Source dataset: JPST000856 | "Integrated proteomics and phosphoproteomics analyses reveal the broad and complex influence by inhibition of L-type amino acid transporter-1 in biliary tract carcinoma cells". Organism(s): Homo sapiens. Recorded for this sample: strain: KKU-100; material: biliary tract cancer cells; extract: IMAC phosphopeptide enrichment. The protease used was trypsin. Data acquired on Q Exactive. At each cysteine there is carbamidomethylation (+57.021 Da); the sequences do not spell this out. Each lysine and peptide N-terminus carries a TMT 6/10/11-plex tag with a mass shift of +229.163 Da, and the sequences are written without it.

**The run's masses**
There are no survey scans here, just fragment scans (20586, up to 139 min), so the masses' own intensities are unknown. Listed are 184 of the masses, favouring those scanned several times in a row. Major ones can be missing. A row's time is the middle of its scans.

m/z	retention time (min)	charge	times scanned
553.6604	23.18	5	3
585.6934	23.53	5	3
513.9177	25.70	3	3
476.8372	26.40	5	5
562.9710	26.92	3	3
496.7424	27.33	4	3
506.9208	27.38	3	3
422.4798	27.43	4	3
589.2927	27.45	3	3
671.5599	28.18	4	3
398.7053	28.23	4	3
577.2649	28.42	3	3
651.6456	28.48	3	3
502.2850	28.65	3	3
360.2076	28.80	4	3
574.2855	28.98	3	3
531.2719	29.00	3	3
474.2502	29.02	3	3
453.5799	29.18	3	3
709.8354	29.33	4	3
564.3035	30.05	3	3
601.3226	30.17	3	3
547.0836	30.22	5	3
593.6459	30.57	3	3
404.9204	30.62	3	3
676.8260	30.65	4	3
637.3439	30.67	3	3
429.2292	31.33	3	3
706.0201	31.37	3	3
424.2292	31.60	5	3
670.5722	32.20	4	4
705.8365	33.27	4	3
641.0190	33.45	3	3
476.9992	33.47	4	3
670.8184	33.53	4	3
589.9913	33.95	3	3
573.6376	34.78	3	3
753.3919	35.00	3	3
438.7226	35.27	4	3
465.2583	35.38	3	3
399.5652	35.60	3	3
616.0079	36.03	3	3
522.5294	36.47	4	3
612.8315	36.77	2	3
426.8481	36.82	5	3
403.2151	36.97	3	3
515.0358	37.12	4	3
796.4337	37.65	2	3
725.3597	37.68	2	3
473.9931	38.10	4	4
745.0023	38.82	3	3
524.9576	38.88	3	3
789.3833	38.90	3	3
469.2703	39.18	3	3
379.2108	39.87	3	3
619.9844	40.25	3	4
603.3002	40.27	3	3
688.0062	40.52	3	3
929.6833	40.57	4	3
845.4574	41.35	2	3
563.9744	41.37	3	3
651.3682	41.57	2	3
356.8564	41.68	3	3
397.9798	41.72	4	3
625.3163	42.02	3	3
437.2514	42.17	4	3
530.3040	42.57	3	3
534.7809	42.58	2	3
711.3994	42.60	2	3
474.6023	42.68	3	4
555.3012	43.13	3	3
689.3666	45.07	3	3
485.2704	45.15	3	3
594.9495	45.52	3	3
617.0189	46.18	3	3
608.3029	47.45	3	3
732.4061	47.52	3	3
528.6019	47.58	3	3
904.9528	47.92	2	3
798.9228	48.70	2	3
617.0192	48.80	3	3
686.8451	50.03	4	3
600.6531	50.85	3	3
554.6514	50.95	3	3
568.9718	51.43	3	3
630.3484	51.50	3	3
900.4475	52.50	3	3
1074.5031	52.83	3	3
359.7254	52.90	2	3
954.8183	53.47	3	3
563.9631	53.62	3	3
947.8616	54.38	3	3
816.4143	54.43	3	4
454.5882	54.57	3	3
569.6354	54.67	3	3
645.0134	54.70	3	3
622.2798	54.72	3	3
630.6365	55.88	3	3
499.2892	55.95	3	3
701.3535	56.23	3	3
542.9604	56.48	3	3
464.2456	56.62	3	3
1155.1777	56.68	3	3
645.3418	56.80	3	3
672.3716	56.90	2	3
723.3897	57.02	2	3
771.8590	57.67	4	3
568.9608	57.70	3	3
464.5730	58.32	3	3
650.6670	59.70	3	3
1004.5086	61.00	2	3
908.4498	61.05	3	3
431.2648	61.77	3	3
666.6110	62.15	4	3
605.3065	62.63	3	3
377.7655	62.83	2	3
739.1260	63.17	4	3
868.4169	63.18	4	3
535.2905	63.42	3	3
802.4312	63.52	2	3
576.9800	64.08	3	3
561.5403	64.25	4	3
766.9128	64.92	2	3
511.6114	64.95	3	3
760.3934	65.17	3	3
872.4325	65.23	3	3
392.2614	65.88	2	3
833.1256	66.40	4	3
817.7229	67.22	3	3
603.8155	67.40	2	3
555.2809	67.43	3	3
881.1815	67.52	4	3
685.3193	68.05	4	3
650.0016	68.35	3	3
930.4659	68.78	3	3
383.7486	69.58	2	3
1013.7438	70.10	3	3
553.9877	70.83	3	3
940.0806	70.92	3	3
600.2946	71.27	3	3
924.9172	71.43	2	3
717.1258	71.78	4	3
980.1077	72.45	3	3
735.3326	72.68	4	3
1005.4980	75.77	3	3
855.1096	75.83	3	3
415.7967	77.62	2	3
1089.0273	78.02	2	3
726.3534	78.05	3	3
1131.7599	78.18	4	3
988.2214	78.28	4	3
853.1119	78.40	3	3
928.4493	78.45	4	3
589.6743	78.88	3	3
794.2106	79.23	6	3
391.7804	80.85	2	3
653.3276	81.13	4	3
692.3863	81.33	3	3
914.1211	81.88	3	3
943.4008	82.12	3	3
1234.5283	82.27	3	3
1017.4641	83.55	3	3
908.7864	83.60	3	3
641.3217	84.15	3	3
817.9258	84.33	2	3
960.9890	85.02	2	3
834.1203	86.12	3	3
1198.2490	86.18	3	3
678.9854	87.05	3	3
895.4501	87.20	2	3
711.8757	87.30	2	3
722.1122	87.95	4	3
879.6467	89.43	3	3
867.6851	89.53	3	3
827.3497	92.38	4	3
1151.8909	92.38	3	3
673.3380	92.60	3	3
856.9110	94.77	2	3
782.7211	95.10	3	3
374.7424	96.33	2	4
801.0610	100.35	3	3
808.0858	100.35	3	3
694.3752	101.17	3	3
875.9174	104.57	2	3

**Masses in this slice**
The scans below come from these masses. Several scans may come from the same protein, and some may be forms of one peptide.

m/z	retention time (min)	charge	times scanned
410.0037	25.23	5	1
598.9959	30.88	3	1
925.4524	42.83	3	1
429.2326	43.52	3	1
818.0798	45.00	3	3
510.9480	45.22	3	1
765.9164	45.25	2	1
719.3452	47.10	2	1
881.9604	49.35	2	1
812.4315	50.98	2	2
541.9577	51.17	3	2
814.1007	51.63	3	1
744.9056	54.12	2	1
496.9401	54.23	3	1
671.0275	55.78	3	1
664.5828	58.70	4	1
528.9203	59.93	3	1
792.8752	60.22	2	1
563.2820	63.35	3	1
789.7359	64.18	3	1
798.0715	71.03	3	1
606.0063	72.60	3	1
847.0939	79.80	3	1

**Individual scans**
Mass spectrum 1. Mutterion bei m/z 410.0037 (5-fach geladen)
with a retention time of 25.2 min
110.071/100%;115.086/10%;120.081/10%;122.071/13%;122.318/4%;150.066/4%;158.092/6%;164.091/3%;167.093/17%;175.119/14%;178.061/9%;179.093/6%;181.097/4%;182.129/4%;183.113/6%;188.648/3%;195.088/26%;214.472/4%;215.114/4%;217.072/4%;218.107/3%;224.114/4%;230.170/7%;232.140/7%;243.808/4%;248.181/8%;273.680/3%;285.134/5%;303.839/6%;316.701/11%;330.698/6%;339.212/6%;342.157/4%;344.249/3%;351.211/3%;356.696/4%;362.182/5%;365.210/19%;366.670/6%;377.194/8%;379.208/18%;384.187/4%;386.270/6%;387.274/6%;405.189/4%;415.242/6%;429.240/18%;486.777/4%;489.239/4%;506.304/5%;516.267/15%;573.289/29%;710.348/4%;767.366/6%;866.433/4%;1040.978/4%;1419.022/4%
Sequence: RHHS[+79.9663]QPQVGHGHFGR [99%]
Source protein: Pleckstrin homology domain-containing family H member 1 (PLEKHH1, Q9ULM0)
Matched peaks: 175.119 [y1] | 232.140 [y2] | 379.208 [y3] | 516.267 [y4] | 573.289 [y5] | 710.348 [y6] | 767.366 [y7] | 384.187 [y7 2+] | 866.433 [y8] | 386.270 [b1] | 330.698 [b3 2+] | 158.092 [y1-NH3] | 215.114 [y2-NH3] | 362.182 [y3-NH3] | 489.239 [y9-NH3 2+] | 506.304 [b2-NH3] | 365.210 [b4-H3PO4 2+] | 405.189 [b4-H2O 2+] | 429.240 [b5-H3PO4 2+] | 167.093 [internal-GH-CO] | 195.088 [internal-GH] | 285.134 [internal-HF] | 342.157 [internal-GHF] | 110.071 [Imm-H] | 120.081 [Imm-F] | 230.170 [cleaved tag]

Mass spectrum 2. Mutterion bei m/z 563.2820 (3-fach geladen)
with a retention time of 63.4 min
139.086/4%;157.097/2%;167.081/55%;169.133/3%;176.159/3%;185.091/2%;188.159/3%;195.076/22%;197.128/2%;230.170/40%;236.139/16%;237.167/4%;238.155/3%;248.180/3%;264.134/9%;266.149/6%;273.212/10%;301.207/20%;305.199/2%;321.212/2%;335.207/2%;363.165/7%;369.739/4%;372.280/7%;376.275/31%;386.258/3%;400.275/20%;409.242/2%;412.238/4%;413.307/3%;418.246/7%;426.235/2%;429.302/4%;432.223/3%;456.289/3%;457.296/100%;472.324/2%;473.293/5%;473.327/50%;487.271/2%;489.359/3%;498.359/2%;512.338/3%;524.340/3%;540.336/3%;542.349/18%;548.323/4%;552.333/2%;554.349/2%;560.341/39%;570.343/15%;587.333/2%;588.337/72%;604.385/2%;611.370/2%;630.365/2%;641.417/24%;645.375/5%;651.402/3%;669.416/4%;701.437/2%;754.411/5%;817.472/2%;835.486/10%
Sequence: AVGMPS[+79.9663]PVS[+79.9663]PK [99%]
Source protein: AF4/FMR2 family member 4 (AFF4, Q9UHB7)
Matched peaks: 376.275 [y1] | 473.327 [y2] | 237.167 [y2 2+] | 301.207 [b1] | 400.275 [b2] | 457.296 [b3] | 588.337 [b4] | 542.349 [y3-H3PO4] | 641.417 [y4-H3PO4] | 321.212 [y4-H3PO4 2+] | 369.739 [y5-H3PO4 2+] | 754.411 [b6-H3PO4] | 273.212 [a1] | 372.280 [a2] | 429.302 [a3] | 560.341 [a4] | 157.097 [internal-VG] | 169.133 [internal-PV-CO] | 197.128 [internal-PV] | 230.170 [cleaved tag]

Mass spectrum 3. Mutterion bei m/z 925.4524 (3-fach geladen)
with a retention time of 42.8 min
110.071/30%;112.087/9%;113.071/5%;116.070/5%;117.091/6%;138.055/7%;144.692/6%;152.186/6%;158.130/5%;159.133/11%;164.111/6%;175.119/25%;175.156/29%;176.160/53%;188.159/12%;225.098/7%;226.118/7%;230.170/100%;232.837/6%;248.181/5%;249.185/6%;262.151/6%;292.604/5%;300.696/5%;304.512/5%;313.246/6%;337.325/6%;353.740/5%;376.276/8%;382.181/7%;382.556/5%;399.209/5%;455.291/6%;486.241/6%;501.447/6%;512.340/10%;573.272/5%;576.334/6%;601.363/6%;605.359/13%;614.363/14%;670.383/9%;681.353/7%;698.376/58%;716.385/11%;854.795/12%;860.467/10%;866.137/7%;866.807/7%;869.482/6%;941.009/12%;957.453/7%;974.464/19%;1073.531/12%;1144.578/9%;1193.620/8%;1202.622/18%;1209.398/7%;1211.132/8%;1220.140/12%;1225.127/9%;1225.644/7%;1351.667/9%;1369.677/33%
Sequence: S[+79.9663]RSSS[+79.9663]PGKPQAVSSLNSSHSR [40%] or SRS[+79.9663]SS[+79.9663]PGKPQAVSSLNSSHSR [15%] or SRSS[+79.9663]S[+79.9663]PGKPQAVSSLNSSHSR [15%] or S[+79.9663]RS[+79.9663]SSPGKPQAVSSLNSSHSR [15%] or something unlisted [15%]
Source protein: AF4/FMR2 family member 4 (AFF4, Q9UHB7)
Matched peaks for the leading candidate: 175.119 [y1] | 262.151 [y2] | 399.209 [y3] | 486.241 [y4] | 573.272 [y5] | 974.464 [y9] | 1073.531 [y10] | 1144.578 [y11] | 1369.677 [y13] | 941.009 [y16 2+] | 382.181 [y3-NH3] | 1351.667 [y13-H2O] | 455.291 [b2-H3PO4] | 512.340 [internal-PGK] | 110.071 [Imm-H] | 112.087 [Imm-R-NH3] | 230.170 [cleaved tag]

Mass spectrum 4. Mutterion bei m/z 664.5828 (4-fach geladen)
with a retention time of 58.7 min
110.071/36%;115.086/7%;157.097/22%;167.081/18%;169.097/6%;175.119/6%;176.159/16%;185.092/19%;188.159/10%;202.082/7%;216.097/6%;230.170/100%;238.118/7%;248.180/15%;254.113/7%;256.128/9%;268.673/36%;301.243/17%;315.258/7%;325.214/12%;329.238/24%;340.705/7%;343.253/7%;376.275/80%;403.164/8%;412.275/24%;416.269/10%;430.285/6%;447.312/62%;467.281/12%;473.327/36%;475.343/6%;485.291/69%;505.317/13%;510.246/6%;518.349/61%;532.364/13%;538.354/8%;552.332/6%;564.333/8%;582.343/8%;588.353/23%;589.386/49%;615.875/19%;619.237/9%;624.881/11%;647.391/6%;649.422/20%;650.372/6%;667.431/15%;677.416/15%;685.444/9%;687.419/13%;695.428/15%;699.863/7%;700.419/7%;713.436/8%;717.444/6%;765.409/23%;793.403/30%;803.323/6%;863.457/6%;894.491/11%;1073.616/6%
Sequence: VSS[+79.9663]PLPSPSAM[+15.9949]TDAANSQAAAK [90%]
Source protein: Transcriptional repressor p66-beta (GATAD2B, Q8WXI9)
Matched peaks: 376.275 [y1] | 447.312 [y2] | 518.349 [y3] | 589.386 [y4] | 717.444 [y5] | 329.238 [b1] | 416.269 [b2] | 793.403 [b5] | 430.285 [y2-NH3] | 700.419 [y5-NH3] | 485.291 [b3-H3PO4] | 582.343 [b4-H3PO4] | 695.428 [b5-H3PO4] | 301.243 [a1] | 765.409 [a5] | 238.118 [internal-PSA-H2O] | 256.128 [internal-PSA] | 403.164 [internal-PSAM[+15.9949]] | 619.237 [internal-PSAM[+15.9949]TD] | 230.170 [cleaved tag]

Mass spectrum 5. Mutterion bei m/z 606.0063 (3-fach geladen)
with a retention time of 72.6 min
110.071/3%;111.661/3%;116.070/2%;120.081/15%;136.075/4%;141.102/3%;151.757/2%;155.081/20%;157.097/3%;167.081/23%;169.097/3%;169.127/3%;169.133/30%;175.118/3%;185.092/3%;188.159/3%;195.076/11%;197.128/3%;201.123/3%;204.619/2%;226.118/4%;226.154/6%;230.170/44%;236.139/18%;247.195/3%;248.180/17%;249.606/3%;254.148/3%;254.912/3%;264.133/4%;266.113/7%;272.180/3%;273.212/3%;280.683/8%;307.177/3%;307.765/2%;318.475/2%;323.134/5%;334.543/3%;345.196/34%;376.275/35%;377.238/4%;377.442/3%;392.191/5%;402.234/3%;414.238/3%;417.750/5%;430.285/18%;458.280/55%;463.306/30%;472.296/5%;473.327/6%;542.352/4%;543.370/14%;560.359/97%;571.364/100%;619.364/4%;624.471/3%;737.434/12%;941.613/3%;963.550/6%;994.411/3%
Sequence: DLLPS[+79.9663]PAGPVPSK [99%]
Source protein: AF4/FMR2 family member 4 (AFF4, Q9UHB7)
Matched peaks: 376.275 [y1] | 463.306 [y2] | 560.359 [y3] | 280.683 [y3 2+] | 345.196 [b1] | 458.280 [b2] | 571.364 [b3] | 542.352 [y3-H2O] | 737.434 [b5-H3PO4] | 430.285 [a2] | 543.370 [a3] | 141.102 [internal-PA-CO] | 155.081 [internal-GP] | 157.097 [internal-PS-CO] | 167.081 [internal-PS-H2O] | 169.097 [internal-PA] | 169.133 [internal-PV-CO] | 185.092 [internal-PS] | 197.128 [internal-PV] | 226.118 [internal-PAG] | 254.148 [internal-GPV] | 230.170 [cleaved tag]

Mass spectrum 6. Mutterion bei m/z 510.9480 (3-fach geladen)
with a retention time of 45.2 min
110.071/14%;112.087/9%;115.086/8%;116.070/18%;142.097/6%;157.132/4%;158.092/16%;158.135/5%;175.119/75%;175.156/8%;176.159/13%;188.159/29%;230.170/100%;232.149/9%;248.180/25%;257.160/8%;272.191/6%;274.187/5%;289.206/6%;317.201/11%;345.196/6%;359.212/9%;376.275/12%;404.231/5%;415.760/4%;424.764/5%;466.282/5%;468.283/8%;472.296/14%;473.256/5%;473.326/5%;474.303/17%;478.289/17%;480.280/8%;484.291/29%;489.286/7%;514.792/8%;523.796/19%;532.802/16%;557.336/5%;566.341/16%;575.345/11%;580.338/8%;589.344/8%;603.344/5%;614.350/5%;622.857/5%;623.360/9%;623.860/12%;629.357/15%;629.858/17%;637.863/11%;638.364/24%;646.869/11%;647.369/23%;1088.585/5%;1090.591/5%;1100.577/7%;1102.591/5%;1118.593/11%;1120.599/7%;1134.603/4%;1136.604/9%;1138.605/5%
Sequence: SSS[+79.9663]KESLVR [85%] or SS[+79.9663]SKESLVR [10%]
Source protein: Golgin subfamily A member 4 (GOLGA4, Q13439)
Matched peaks for the leading candidate: 175.119 [y1] | 274.187 [y2] | 474.303 [y4] | 603.344 [y5] | 317.201 [b1] | 404.231 [b2] | 158.092 [y1-NH3] | 257.160 [y2-NH3] | 472.296 [y6-NH3 2+] | 473.256 [b3-H3PO4] | 415.760 [b4-H3PO4 2+] | 480.280 [b5-H3PO4 2+] | 523.796 [b6-H3PO4 2+] | 580.338 [b7-H3PO4 2+] | 289.206 [a1] | 478.289 [prec-H3PO4 3+] | 112.087 [Imm-R-NH3] | 230.170 [cleaved tag]

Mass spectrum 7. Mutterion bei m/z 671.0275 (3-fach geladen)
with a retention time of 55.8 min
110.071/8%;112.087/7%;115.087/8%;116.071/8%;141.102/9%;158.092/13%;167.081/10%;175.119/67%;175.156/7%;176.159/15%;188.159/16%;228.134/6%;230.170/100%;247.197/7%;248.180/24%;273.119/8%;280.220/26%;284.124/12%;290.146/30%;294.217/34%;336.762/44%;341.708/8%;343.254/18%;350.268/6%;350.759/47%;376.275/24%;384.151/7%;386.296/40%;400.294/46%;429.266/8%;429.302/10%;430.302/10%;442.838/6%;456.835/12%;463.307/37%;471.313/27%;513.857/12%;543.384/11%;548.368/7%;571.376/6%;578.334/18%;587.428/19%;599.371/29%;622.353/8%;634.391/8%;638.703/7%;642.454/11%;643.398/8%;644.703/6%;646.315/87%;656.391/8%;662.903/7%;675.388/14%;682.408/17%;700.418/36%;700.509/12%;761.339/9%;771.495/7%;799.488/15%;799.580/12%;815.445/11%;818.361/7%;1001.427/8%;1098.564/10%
Sequence: KLVINS[+79.9663]GN[+0.9840]GAVEDR [90%]
Source protein: CD44 antigen (CD44, P16070)
Matched peaks: 175.119 [y1] | 290.146 [y2] | 646.315 [y6] | 761.339 [y7] | 818.361 [y8] | 587.428 [b1] | 294.217 [b1 2+] | 700.509 [b2] | 350.759 [b2 2+] | 799.580 [b3] | 400.294 [b3 2+] | 456.835 [b4 2+] | 513.857 [b5 2+] | 158.092 [y1-NH3] | 273.119 [y2-NH3] | 1001.427 [y10-H3PO4] | 548.368 [b6-H3PO4 2+] | 634.391 [b8-H3PO4 2+] | 662.903 [b9-H3PO4 2+] | 228.134 [internal-GAV] | 112.087 [Imm-R-NH3] | 230.170 [cleaved tag]

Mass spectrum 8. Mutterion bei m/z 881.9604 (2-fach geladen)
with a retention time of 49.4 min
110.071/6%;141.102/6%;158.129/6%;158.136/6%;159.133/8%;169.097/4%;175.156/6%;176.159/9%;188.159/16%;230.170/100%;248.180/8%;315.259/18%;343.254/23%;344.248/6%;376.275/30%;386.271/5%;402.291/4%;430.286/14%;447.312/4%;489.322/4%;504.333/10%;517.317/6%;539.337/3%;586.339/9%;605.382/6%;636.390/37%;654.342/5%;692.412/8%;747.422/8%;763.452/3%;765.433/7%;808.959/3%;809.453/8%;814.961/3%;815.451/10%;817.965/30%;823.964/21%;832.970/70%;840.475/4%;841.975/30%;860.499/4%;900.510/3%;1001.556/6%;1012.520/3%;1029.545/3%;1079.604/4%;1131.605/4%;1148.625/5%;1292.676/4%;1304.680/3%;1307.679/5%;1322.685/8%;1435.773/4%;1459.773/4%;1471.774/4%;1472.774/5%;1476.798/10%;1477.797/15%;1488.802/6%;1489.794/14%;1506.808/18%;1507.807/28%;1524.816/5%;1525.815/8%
Sequence: LSSS[+79.9663]ASREPYK [95%]
Source protein: YTH domain-containing protein 1 (YTHDC1, Q96MU7)
Matched peaks: 376.275 [y1] | 539.337 [y2] | 636.390 [y3] | 765.433 [y4] | 1079.604 [y7] | 343.254 [b1] | 430.286 [b2] | 517.317 [b3] | 747.422 [y4-H2O] | 1148.625 [y8-H3PO4] | 1322.685 [y10-H3PO4] | 586.339 [b4-H3PO4] | 900.510 [b7-H3PO4] | 1029.545 [b8-H3PO4] | 315.259 [a1] | 402.291 [a2] | 489.322 [a3] | 832.970 [prec-H3PO4 2+] | 230.170 [cleaved tag]

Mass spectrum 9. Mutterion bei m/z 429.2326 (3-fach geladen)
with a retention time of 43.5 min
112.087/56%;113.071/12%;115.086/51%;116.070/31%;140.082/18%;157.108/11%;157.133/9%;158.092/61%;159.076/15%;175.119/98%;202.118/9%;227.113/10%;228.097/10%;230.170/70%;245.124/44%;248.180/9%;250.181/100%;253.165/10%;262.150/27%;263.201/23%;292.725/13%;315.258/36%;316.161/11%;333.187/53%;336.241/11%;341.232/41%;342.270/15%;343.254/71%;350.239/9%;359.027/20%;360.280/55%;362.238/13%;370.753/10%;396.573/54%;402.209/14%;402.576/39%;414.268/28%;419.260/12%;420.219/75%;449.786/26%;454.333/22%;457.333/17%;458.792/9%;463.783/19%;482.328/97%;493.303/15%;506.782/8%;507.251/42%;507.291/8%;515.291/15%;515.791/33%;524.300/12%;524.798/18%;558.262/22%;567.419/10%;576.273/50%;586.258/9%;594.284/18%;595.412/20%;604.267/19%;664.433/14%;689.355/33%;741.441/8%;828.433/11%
Sequence: IRLS[+79.9663]SSASR [99%]
Source protein: YTH domain-containing protein 1 (YTHDC1, Q96MU7)
Matched peaks: 175.119 [y1] | 262.150 [y2] | 333.187 [y3] | 420.219 [y4] | 507.251 [y5] | 343.254 [b1] | 250.181 [b2 2+] | 157.108 [y1-H2O] | 158.092 [y1-NH3] | 245.124 [y2-NH3] | 316.161 [y3-NH3] | 402.209 [y4-H2O] | 576.273 [y6-H3PO4] | 689.355 [y7-H3PO4] | 482.328 [b2-NH3] | 595.412 [b3-NH3] | 341.232 [b4-H3PO4 2+] | 463.783 [b7-H3PO4 2+] | 315.258 [a1] | 396.573 [prec-H3PO4 3+] | 159.076 [internal-SA] | 112.087 [Imm-R-NH3] | 230.170 [cleaved tag]

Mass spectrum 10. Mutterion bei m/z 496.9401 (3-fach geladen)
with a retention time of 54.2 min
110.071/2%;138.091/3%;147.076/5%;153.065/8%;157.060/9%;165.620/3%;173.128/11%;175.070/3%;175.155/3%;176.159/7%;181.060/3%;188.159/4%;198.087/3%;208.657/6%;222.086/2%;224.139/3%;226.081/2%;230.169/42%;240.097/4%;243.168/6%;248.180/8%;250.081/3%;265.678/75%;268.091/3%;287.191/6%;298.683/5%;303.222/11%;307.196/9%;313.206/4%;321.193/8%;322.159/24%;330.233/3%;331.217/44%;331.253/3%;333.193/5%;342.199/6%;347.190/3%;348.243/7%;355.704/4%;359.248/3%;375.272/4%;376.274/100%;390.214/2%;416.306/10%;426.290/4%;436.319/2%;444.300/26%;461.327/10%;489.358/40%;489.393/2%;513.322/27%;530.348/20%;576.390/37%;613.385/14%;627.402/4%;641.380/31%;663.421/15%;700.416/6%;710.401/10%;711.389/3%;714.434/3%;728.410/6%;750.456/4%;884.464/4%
Sequence: TIS[+79.9663]QSSSLK [99%]
Source protein: AF4/FMR2 family member 4 (AFF4, Q9UHB7)
Matched peaks: 376.274 [y1] | 489.358 [y2] | 576.390 [y3] | 663.421 [y4] | 750.456 [y5] | 331.217 [b1] | 444.300 [b2] | 359.248 [y1-NH3] | 426.290 [b2-H2O] | 513.322 [b3-H3PO4] | 641.380 [b4-H3PO4] | 728.410 [b5-H3PO4] | 303.222 [a1] | 416.306 [a2] | 147.076 [internal-SS-CO] | 157.060 [internal-SS-H2O] | 175.070 [internal-SS] | 230.169 [cleaved tag]

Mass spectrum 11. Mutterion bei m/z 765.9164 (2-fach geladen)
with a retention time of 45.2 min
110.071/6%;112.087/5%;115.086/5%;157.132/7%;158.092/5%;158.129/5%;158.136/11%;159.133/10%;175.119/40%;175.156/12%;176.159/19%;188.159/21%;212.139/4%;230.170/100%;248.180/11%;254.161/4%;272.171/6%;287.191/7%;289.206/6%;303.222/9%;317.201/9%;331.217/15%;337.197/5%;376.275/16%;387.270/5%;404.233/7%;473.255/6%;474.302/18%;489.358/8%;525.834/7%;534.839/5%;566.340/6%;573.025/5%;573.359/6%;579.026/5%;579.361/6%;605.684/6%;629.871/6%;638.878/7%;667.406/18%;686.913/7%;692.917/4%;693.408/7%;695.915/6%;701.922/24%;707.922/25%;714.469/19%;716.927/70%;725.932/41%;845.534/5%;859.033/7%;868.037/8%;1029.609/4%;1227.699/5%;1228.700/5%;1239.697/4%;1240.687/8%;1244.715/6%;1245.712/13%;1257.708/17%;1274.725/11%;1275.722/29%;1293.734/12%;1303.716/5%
The same neutral mass as scan 6, at another charge and at about the same time. Shared peaks include that scan's b1, b2, y1 and y4.
Sequence: SSS[+79.9663]KESLVR [95%]
Source protein: Golgin subfamily A member 4 (GOLGA4, Q13439)
Matched peaks: 175.119 [y1] | 387.270 [y3] | 474.302 [y4] | 317.201 [b1] | 404.233 [b2] | 158.092 [y1-NH3] | 473.255 [b3-H3PO4] | 629.871 [b8-H3PO4 2+] | 289.206 [a1] | 716.927 [prec-H3PO4 2+] | 112.087 [Imm-R-NH3] | 230.170 [cleaved tag]

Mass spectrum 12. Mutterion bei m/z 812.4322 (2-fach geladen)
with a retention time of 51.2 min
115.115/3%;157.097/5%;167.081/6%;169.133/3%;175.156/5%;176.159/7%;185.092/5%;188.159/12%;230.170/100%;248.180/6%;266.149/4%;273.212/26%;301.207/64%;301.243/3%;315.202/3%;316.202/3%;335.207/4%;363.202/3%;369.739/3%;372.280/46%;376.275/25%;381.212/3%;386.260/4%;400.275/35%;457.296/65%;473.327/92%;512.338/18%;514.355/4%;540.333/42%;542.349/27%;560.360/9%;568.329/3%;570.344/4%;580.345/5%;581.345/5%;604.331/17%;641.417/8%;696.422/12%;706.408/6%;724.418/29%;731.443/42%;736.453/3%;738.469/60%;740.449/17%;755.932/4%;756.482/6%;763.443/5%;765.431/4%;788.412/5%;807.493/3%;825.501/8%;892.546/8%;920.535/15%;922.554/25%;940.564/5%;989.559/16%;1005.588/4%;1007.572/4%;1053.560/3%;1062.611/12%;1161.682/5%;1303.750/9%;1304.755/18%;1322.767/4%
Against scan 2, the neutral mass is about 63.97 Da lighter. Recurring here: scan 2's b1, b2, b3, y1 and y2.
Sequence: AVGM[+15.9949]PSPVS[+79.9663]PK [98%]
Source protein: AF4/FMR2 family member 4 (AFF4, Q9UHB7)
Matched peaks: 376.275 [y1] | 473.327 [y2] | 301.207 [b1] | 400.275 [b2] | 457.296 [b3] | 604.331 [b4] | 788.412 [b6] | 542.349 [y3-H3PO4] | 641.417 [y4-H3PO4] | 738.469 [y5-H3PO4] | 369.739 [y5-H3PO4 2+] | 825.501 [y6-H3PO4] | 922.554 [y7-H3PO4] | 540.333 [b4-CH4SO] | 724.418 [b6-CH4SO] | 920.535 [b8-CH4SO] | 1053.560 [b9-H3PO4] | 273.212 [a1] | 372.280 [a2] | 763.443 [prec-H3PO4 2+] | 157.097 [internal-VG] | 167.081 [internal-PS-H2O] | 185.092 [internal-PS] | 381.212 [internal-PSPV] | 230.170 [cleaved tag]

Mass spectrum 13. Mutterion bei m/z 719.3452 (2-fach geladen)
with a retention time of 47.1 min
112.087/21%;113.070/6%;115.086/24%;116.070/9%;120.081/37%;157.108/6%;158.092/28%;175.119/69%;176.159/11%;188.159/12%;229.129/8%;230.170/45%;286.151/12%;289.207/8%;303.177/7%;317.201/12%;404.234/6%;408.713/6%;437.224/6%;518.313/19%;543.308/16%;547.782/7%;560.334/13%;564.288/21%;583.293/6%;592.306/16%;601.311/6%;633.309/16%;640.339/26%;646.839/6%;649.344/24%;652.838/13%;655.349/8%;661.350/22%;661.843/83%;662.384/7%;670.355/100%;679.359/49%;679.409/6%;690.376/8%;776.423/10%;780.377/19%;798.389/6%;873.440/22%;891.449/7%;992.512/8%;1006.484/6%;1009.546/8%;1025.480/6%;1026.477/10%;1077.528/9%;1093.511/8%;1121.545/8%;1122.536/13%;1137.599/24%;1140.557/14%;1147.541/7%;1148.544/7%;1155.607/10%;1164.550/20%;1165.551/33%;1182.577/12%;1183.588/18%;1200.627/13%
Sequence: SSRFS[+79.9663]GGFGAR [99%]
Source protein: ATP-dependent RNA helicase DDX3X (DDX3X, O00571)
Matched peaks: 175.119 [y1] | 303.177 [y3] | 564.288 [y6] | 317.201 [b1] | 404.234 [b2] | 560.334 [b3] | 157.108 [y1-H2O] | 158.092 [y1-NH3] | 229.129 [y2-NH3] | 286.151 [y3-NH3] | 633.309 [y7-H3PO4] | 780.377 [y8-H3PO4] | 543.308 [b3-NH3] | 690.376 [b4-NH3] | 776.423 [b5-H3PO4] | 547.782 [b9-H3PO4 2+] | 289.207 [a1] | 670.355 [prec-H3PO4 2+] | 112.087 [Imm-R-NH3] | 120.081 [Imm-F] | 230.170 [cleaved tag]

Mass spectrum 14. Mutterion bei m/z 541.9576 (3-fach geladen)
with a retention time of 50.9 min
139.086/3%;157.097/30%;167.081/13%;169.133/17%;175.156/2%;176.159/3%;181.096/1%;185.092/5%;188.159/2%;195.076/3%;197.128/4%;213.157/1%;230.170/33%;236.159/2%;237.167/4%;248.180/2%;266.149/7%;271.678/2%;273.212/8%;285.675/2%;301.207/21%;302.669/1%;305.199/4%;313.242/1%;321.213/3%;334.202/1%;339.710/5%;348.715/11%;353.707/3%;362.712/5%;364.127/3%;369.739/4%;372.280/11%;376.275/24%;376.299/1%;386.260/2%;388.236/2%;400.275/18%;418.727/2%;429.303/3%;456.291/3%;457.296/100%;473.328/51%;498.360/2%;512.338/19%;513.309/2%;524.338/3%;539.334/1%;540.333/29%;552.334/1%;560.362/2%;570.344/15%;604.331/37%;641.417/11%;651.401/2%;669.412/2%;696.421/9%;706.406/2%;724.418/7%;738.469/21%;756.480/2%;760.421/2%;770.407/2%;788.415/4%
The same neutral mass as scan 12, at another charge and at about the same time. Recurring here: scan 12's b1, b2, b3, b4, b6, y1 and y2.
Sequence: AVGM[+15.9949]PSPVS[+79.9663]PK [99%]
Source protein: AF4/FMR2 family member 4 (AFF4, Q9UHB7)
Matched peaks: 376.275 [y1] | 473.328 [y2] | 237.167 [y2 2+] | 418.727 [y5 2+] | 301.207 [b1] | 400.275 [b2] | 457.296 [b3] | 604.331 [b4] | 788.415 [b6] | 271.678 [y3-H3PO4 2+] | 641.417 [y4-H3PO4] | 321.213 [y4-H3PO4 2+] | 738.469 [y5-H3PO4] | 369.739 [y5-H3PO4 2+] | 540.333 [b4-CH4SO] | 724.418 [b6-CH4SO] | 770.407 [b6-H2O] | 273.212 [a1] | 372.280 [a2] | 429.303 [a3] | 760.421 [a6] | 157.097 [internal-VG] | 167.081 [internal-PS-H2O] | 169.133 [internal-PV-CO] | 185.092 [internal-PS] | 197.128 [internal-PV] | 364.127 [internal-PVS[+79.9663]] | 230.170 [cleaved tag]

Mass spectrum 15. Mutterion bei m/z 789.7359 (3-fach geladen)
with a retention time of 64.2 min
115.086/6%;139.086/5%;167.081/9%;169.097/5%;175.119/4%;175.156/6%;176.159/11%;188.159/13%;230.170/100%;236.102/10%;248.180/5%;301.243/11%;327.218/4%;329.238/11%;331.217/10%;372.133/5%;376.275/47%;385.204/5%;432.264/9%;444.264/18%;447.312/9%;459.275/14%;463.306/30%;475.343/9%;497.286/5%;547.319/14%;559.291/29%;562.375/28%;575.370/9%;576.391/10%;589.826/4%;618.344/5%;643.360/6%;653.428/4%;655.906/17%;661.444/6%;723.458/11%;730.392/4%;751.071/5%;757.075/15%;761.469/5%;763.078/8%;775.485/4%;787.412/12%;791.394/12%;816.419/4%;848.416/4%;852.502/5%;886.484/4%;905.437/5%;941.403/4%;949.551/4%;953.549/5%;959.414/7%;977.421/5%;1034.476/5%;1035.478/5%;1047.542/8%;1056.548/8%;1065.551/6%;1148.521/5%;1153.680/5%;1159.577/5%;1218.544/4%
Sequence: VDDSS[+79.9663]EDKTEFTVK [50%] or VDDS[+79.9663]SEDKTEFTVK [45%]
Source protein: Alanine--tRNA ligase, cytoplasmic (AARS1, P49588)
Matched peaks for the leading candidate: 376.275 [y1] | 475.343 [y2] | 576.391 [y3] | 723.458 [y4] | 852.502 [y5] | 953.549 [y6] | 655.906 [y7 2+] | 329.238 [b1] | 444.264 [b2] | 559.291 [b3] | 959.414 [b7-H3PO4] | 301.243 [a1] | 757.075 [prec-H3PO4 3+] | 230.170 [cleaved tag]

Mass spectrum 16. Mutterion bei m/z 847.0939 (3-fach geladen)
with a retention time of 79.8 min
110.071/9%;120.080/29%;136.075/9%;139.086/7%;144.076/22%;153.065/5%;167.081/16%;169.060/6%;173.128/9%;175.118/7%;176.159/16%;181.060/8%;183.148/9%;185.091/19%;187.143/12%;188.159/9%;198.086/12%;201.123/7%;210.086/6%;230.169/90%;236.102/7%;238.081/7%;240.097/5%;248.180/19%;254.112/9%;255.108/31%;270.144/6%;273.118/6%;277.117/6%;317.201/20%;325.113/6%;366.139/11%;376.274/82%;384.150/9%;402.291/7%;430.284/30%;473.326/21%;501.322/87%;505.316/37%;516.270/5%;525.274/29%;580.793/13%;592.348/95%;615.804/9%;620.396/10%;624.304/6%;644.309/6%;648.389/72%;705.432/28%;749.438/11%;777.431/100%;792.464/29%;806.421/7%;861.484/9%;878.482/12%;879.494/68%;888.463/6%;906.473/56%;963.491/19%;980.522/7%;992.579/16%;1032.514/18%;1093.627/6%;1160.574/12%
Sequence: SLAFEEGS[+79.9663]QSTTISSLSEK [98%]
Source protein: Serine-protein kinase ATM (ATM, Q13315)
Matched peaks: 376.274 [y1] | 505.316 [y2] | 592.348 [y3] | 705.432 [y4] | 792.464 [y5] | 879.494 [y6] | 992.579 [y7] | 1093.627 [y8] | 317.201 [b1] | 430.284 [b2] | 501.322 [b3] | 648.389 [b4] | 777.431 [b5] | 906.473 [b6] | 963.491 [b7] | 861.484 [y6-H2O] | 888.463 [b6-H2O] | 1032.514 [b8-H3PO4] | 1160.574 [b9-H3PO4] | 402.291 [a2] | 473.326 [a3] | 620.396 [a4] | 749.438 [a5] | 878.482 [a6] | 173.128 [internal-IS-CO] | 201.123 [internal-IS] | 277.117 [internal-FE] | 120.080 [Imm-F] | 230.169 [cleaved tag]

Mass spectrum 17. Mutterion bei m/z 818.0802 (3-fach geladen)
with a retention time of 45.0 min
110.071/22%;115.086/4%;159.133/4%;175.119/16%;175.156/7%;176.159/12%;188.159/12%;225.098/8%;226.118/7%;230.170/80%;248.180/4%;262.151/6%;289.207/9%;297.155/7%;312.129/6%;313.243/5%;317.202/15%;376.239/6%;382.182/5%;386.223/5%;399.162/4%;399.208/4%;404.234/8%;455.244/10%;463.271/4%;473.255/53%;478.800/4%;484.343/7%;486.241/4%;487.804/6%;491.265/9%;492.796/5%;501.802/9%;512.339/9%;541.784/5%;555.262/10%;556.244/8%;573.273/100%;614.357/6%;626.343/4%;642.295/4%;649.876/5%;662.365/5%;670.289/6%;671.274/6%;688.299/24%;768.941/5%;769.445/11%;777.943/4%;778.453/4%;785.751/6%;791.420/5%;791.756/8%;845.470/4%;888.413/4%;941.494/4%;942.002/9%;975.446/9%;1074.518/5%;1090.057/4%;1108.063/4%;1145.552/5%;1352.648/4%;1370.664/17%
Sequence: SSSPGKPQAVS[+79.9663]SLN[+0.9840]SSHSR [90%]
Source protein: AF4/FMR2 family member 4 (AFF4, Q9UHB7)
Matched peaks: 175.119 [y1] | 262.151 [y2] | 399.208 [y3] | 486.241 [y4] | 573.273 [y5] | 688.299 [y6] | 888.413 [y8] | 317.202 [b1] | 404.234 [b2] | 491.265 [b3] | 501.802 [b6 2+] | 614.357 [b8 2+] | 649.876 [b9 2+] | 382.182 [y3-NH3] | 555.262 [y5-H2O] | 556.244 [y5-NH3] | 670.289 [y6-H2O] | 671.274 [y6-NH3] | 1352.648 [y13-H3PO4] | 386.223 [b2-H2O] | 473.255 [b3-H2O] | 492.796 [b6-H2O 2+] | 289.207 [a1] | 376.239 [a2] | 463.271 [a3] | 225.098 [internal-SH] | 226.118 [internal-PQ] | 297.155 [internal-PQA] | 312.129 [internal-SSH] | 399.162 [internal-SSHS] | 512.339 [internal-PGK] | 110.071 [Imm-H] | 230.170 [cleaved tag]

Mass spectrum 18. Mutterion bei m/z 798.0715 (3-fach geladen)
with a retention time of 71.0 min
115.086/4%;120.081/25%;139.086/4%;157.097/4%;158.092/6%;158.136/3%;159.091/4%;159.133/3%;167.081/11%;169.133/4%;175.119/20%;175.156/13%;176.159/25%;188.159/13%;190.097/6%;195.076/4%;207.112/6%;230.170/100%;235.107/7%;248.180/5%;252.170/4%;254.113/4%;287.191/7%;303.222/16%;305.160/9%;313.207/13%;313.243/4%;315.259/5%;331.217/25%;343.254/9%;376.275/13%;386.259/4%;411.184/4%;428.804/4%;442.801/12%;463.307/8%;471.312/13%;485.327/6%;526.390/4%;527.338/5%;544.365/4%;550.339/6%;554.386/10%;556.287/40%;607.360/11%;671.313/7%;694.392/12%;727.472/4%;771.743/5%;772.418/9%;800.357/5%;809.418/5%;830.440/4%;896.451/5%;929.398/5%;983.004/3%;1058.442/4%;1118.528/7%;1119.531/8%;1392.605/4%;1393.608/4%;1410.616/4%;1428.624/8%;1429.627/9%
Sequence: TPVKPSS[+79.9663]VEEEDSFFR [50%] or TPVKPS[+79.9663]SVEEEDSFFR [35%]
Source protein: AF4/FMR2 family member 4 (AFF4, Q9UHB7)
Matched peaks for the leading candidate: 175.119 [y1] | 556.287 [y4] | 671.313 [y5] | 800.357 [y6] | 929.398 [y7] | 1058.442 [y8] | 331.217 [b1] | 527.338 [b3] | 442.801 [b4 2+] | 158.092 [y1-NH3] | 305.160 [y2-NH3] | 1410.616 [y12-H3PO4] | 303.222 [a1] | 554.386 [internal-PVK] | 120.081 [Imm-F] | 230.170 [cleaved tag]

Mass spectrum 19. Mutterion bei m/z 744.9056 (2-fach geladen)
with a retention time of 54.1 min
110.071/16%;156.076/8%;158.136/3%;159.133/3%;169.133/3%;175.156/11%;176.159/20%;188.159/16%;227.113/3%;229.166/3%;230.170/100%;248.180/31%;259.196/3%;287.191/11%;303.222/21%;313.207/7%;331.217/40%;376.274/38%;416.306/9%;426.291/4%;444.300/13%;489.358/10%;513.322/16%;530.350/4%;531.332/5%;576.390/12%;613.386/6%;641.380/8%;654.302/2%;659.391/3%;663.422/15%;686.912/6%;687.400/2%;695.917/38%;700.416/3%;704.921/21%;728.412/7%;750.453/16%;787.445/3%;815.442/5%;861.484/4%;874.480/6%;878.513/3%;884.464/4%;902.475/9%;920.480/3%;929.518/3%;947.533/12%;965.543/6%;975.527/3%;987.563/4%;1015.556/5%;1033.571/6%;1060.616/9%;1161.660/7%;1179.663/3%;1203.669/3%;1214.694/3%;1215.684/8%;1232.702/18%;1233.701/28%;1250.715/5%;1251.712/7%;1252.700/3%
Same neutral mass as scan 10, at another charge and at about the same time. Recurring here: scan 10's b1, b2, y1, y2, y3, y4 and y5.
Sequence: TIS[+79.9663]QSSSLK [95%]
Source protein: AF4/FMR2 family member 4 (AFF4, Q9UHB7)
Matched peaks: 376.274 [y1] | 489.358 [y2] | 576.390 [y3] | 663.422 [y4] | 750.453 [y5] | 878.513 [y6] | 331.217 [b1] | 444.300 [b2] | 861.484 [y6-NH3] | 947.533 [y7-H3PO4] | 1060.616 [y8-H3PO4] | 426.291 [b2-H2O] | 513.322 [b3-H3PO4] | 641.380 [b4-H3PO4] | 728.412 [b5-H3PO4] | 815.442 [b6-H3PO4] | 902.475 [b7-H3PO4] | 1015.556 [b8-H3PO4] | 303.222 [a1] | 416.306 [a2] | 695.917 [prec-H3PO4 2+] | 230.170 [cleaved tag]

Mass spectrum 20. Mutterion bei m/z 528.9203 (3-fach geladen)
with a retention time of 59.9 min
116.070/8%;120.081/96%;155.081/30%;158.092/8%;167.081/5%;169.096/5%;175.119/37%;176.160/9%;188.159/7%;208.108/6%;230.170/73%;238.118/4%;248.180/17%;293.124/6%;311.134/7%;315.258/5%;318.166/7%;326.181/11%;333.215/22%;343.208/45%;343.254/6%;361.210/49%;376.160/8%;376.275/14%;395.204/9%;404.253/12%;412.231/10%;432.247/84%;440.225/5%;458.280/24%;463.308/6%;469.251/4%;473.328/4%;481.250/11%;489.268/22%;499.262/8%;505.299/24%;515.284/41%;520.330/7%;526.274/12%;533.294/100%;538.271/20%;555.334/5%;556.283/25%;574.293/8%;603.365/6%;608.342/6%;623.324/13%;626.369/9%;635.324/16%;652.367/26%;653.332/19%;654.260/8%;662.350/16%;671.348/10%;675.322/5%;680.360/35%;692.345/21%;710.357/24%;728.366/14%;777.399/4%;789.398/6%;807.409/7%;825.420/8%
Sequence: MATFPGPGSS[+79.9663]PAR [95%]
Source protein: Interleukin-1 receptor-associated kinase-like 2 (IRAK2, O43187)
Matched peaks: 175.119 [y1] | 343.208 [y3] | 654.260 [y6] | 376.160 [y7 2+] | 361.210 [b1] | 432.247 [b2] | 533.294 [b3] | 680.360 [b4] | 158.092 [y1-NH3] | 326.181 [y3-NH3] | 412.231 [y4-H3PO4] | 499.262 [y5-H3PO4] | 556.283 [y6-H3PO4] | 653.332 [y7-H3PO4] | 710.357 [y8-H3PO4] | 807.409 [y9-H3PO4] | 515.284 [b3-H2O] | 662.350 [b4-H2O] | 333.215 [a1] | 404.253 [a2] | 505.299 [a3] | 652.367 [a4] | 155.081 [internal-PG] | 169.096 [internal-PA] | 120.081 [Imm-F] | 230.170 [cleaved tag]

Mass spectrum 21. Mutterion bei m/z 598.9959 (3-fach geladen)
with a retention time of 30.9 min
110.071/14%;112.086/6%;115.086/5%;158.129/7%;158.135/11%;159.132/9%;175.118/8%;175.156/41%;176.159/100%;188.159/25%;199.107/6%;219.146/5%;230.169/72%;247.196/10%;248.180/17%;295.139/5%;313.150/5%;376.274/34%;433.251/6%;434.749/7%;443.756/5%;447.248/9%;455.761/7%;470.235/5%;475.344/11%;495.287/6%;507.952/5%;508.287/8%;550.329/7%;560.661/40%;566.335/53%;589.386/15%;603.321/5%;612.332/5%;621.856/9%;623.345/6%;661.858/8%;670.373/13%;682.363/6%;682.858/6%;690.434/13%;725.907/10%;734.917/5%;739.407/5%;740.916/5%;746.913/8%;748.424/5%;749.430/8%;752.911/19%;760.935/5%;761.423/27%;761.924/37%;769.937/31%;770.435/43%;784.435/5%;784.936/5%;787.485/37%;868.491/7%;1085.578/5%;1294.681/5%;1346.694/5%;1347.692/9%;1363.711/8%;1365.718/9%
Sequence: S[+79.9663]RGQNRPTNVK [99%]
Source protein: Protein LSM14 homolog B (LSM14B, Q9BX40)
Matched peaks: 376.274 [y1] | 475.344 [y2] | 589.386 [y3] | 690.434 [y4] | 787.485 [y5] | 621.856 [y9 2+] | 455.761 [b6-H3PO4 2+] | 566.335 [prec-H3PO4 3+] | 112.086 [Imm-R-NH3] | 230.169 [cleaved tag]

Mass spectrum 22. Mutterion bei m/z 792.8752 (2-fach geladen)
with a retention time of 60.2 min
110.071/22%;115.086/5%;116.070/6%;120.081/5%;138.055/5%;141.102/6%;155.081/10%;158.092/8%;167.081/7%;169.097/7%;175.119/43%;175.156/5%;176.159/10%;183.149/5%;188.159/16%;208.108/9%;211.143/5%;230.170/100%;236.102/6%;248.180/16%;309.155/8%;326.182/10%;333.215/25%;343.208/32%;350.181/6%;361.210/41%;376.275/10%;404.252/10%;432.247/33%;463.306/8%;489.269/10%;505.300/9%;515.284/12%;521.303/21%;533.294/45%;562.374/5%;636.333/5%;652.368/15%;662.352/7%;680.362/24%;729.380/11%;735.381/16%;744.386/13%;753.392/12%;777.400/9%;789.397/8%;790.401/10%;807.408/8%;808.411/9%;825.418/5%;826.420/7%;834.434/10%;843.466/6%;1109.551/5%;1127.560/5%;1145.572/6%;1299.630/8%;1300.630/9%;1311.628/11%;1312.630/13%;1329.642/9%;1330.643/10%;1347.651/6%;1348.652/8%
The same neutral mass as scan 20, in a different charge state and at about the same time. The peaks in common include that scan's b1, b2, b3, b4, y1 and y3.
Sequence: MATFPGPGSS[+79.9663]PAR [80%] or MATFPGPGS[+79.9663]SPAR [15%]
Source protein: Interleukin-1 receptor-associated kinase-like 2 (IRAK2, O43187)
Matched peaks for the leading candidate: 175.119 [y1] | 343.208 [y3] | 361.210 [b1] | 432.247 [b2] | 533.294 [b3] | 680.362 [b4] | 834.434 [b6] | 158.092 [y1-NH3] | 326.182 [y3-NH3] | 807.408 [y9-H3PO4] | 515.284 [b3-H2O] | 662.352 [b4-H2O] | 333.215 [a1] | 404.252 [a2] | 505.300 [a3] | 652.368 [a4] | 309.155 [internal-PGPG] | 120.081 [Imm-F] | 230.170 [cleaved tag]

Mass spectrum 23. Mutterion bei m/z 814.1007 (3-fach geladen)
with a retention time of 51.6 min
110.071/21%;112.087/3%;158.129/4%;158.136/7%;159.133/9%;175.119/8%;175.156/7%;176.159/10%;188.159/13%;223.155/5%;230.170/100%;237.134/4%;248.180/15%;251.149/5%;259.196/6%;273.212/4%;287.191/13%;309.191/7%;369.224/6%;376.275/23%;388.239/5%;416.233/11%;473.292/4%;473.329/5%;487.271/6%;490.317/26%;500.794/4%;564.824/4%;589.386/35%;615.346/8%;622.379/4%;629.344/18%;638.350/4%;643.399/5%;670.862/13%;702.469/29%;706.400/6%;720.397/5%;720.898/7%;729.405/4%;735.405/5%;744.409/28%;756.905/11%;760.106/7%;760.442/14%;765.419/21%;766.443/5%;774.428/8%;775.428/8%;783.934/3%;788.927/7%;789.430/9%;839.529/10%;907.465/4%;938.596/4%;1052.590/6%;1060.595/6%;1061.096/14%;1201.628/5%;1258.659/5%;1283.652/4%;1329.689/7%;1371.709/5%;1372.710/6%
Sequence: GEASKS[+79.9663]QEM[+15.9949]VHLVNK [50%] or GEAS[+79.9663]KSQEM[+15.9949]VHLVNK [45%]
Source protein: CD44 antigen (CD44, P16070)
Matched peaks for the leading candidate: 376.275 [y1] | 490.317 [y2] | 589.386 [y3] | 702.469 [y4] | 839.529 [y5] | 938.596 [y6] | 287.191 [b1] | 416.233 [b2] | 487.271 [b3] | 473.292 [y2-NH3] | 500.794 [b6-H3PO4 2+] | 564.824 [b7-H3PO4 2+] | 629.344 [b8-H3PO4 2+] | 259.196 [a1] | 388.239 [a2] | 110.071 [Imm-H] | 230.170 [cleaved tag]

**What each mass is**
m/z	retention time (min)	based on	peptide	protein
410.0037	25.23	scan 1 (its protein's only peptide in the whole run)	RHHS[+79.9663]QPQVGHGHFGR	PLEKHH1 (rests on one peptide)
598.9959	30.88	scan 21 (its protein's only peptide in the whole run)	S[+79.9663]RGQNRPTNVK	LSM14B (rests on one peptide)
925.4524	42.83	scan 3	S[+79.9663]RSSS[+79.9663]PGKPQAVSSLNSSHSR (site uncertain)	AFF4
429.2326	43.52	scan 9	IRLS[+79.9663]SSASR	YTHDC1
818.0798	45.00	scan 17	SSSPGKPQAVS[+79.9663]SLN[+0.9840]SSHSR	AFF4
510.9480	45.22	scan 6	SSS[+79.9663]KESLVR (site uncertain)	GOLGA4
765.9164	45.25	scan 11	SSS[+79.9663]KESLVR	GOLGA4
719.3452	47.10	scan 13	SSRFS[+79.9663]GGFGAR	DDX3X
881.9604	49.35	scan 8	LSSS[+79.9663]ASREPYK	YTHDC1
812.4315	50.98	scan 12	AVGM[+15.9949]PSPVS[+79.9663]PK	AFF4
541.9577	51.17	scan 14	AVGM[+15.9949]PSPVS[+79.9663]PK	AFF4
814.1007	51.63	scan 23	GEASKS[+79.9663]QEM[+15.9949]VHLVNK (site uncertain)	CD44
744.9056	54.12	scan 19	TIS[+79.9663]QSSSLK	AFF4
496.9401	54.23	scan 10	TIS[+79.9663]QSSSLK	AFF4
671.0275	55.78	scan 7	KLVINS[+79.9663]GN[+0.9840]GAVEDR	CD44
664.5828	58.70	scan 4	VSS[+79.9663]PLPSPSAM[+15.9949]TDAANSQAAAK	GATAD2B
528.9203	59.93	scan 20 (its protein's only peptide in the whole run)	MATFPGPGSS[+79.9663]PAR	IRAK2 (rests on one peptide)
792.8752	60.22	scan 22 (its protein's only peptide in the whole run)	MATFPGPGSS[+79.9663]PAR (site uncertain)	IRAK2 (rests on one peptide)
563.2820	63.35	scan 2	AVGMPS[+79.9663]PVS[+79.9663]PK	AFF4
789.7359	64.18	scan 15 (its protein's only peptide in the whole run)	VDDSS[+79.9663]EDKTEFTVK (site uncertain)	AARS1 (rests on one peptide)
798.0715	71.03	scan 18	TPVKPSS[+79.9663]VEEEDSFFR (site uncertain)	AFF4
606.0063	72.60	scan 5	DLLPS[+79.9663]PAGPVPSK	AFF4
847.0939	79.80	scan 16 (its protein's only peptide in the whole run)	SLAFEEGS[+79.9663]QSTTISSLSEK	ATM (rests on one peptide)

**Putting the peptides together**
- Scans 2, 3, 5, 10, 12, 14, 17, 18 and 19: 6 peptides of AF4/FMR2 family member 4 (AFF4, Q9UHB7). These scans cover residues 176-196, 674-689, 810-822, 834-842 and 1050-1060 of its 1163 residues.
- Scans 7 and 23: 2 peptides of CD44 antigen (CD44, P16070). These scans cover residues 681-694 and 701-715 of its 742 residues.
- Scans 8 and 9: 2 peptides of YTH domain-containing protein 1 (YTHDC1, Q96MU7). These scans cover residues 115-127 of its 727 residues.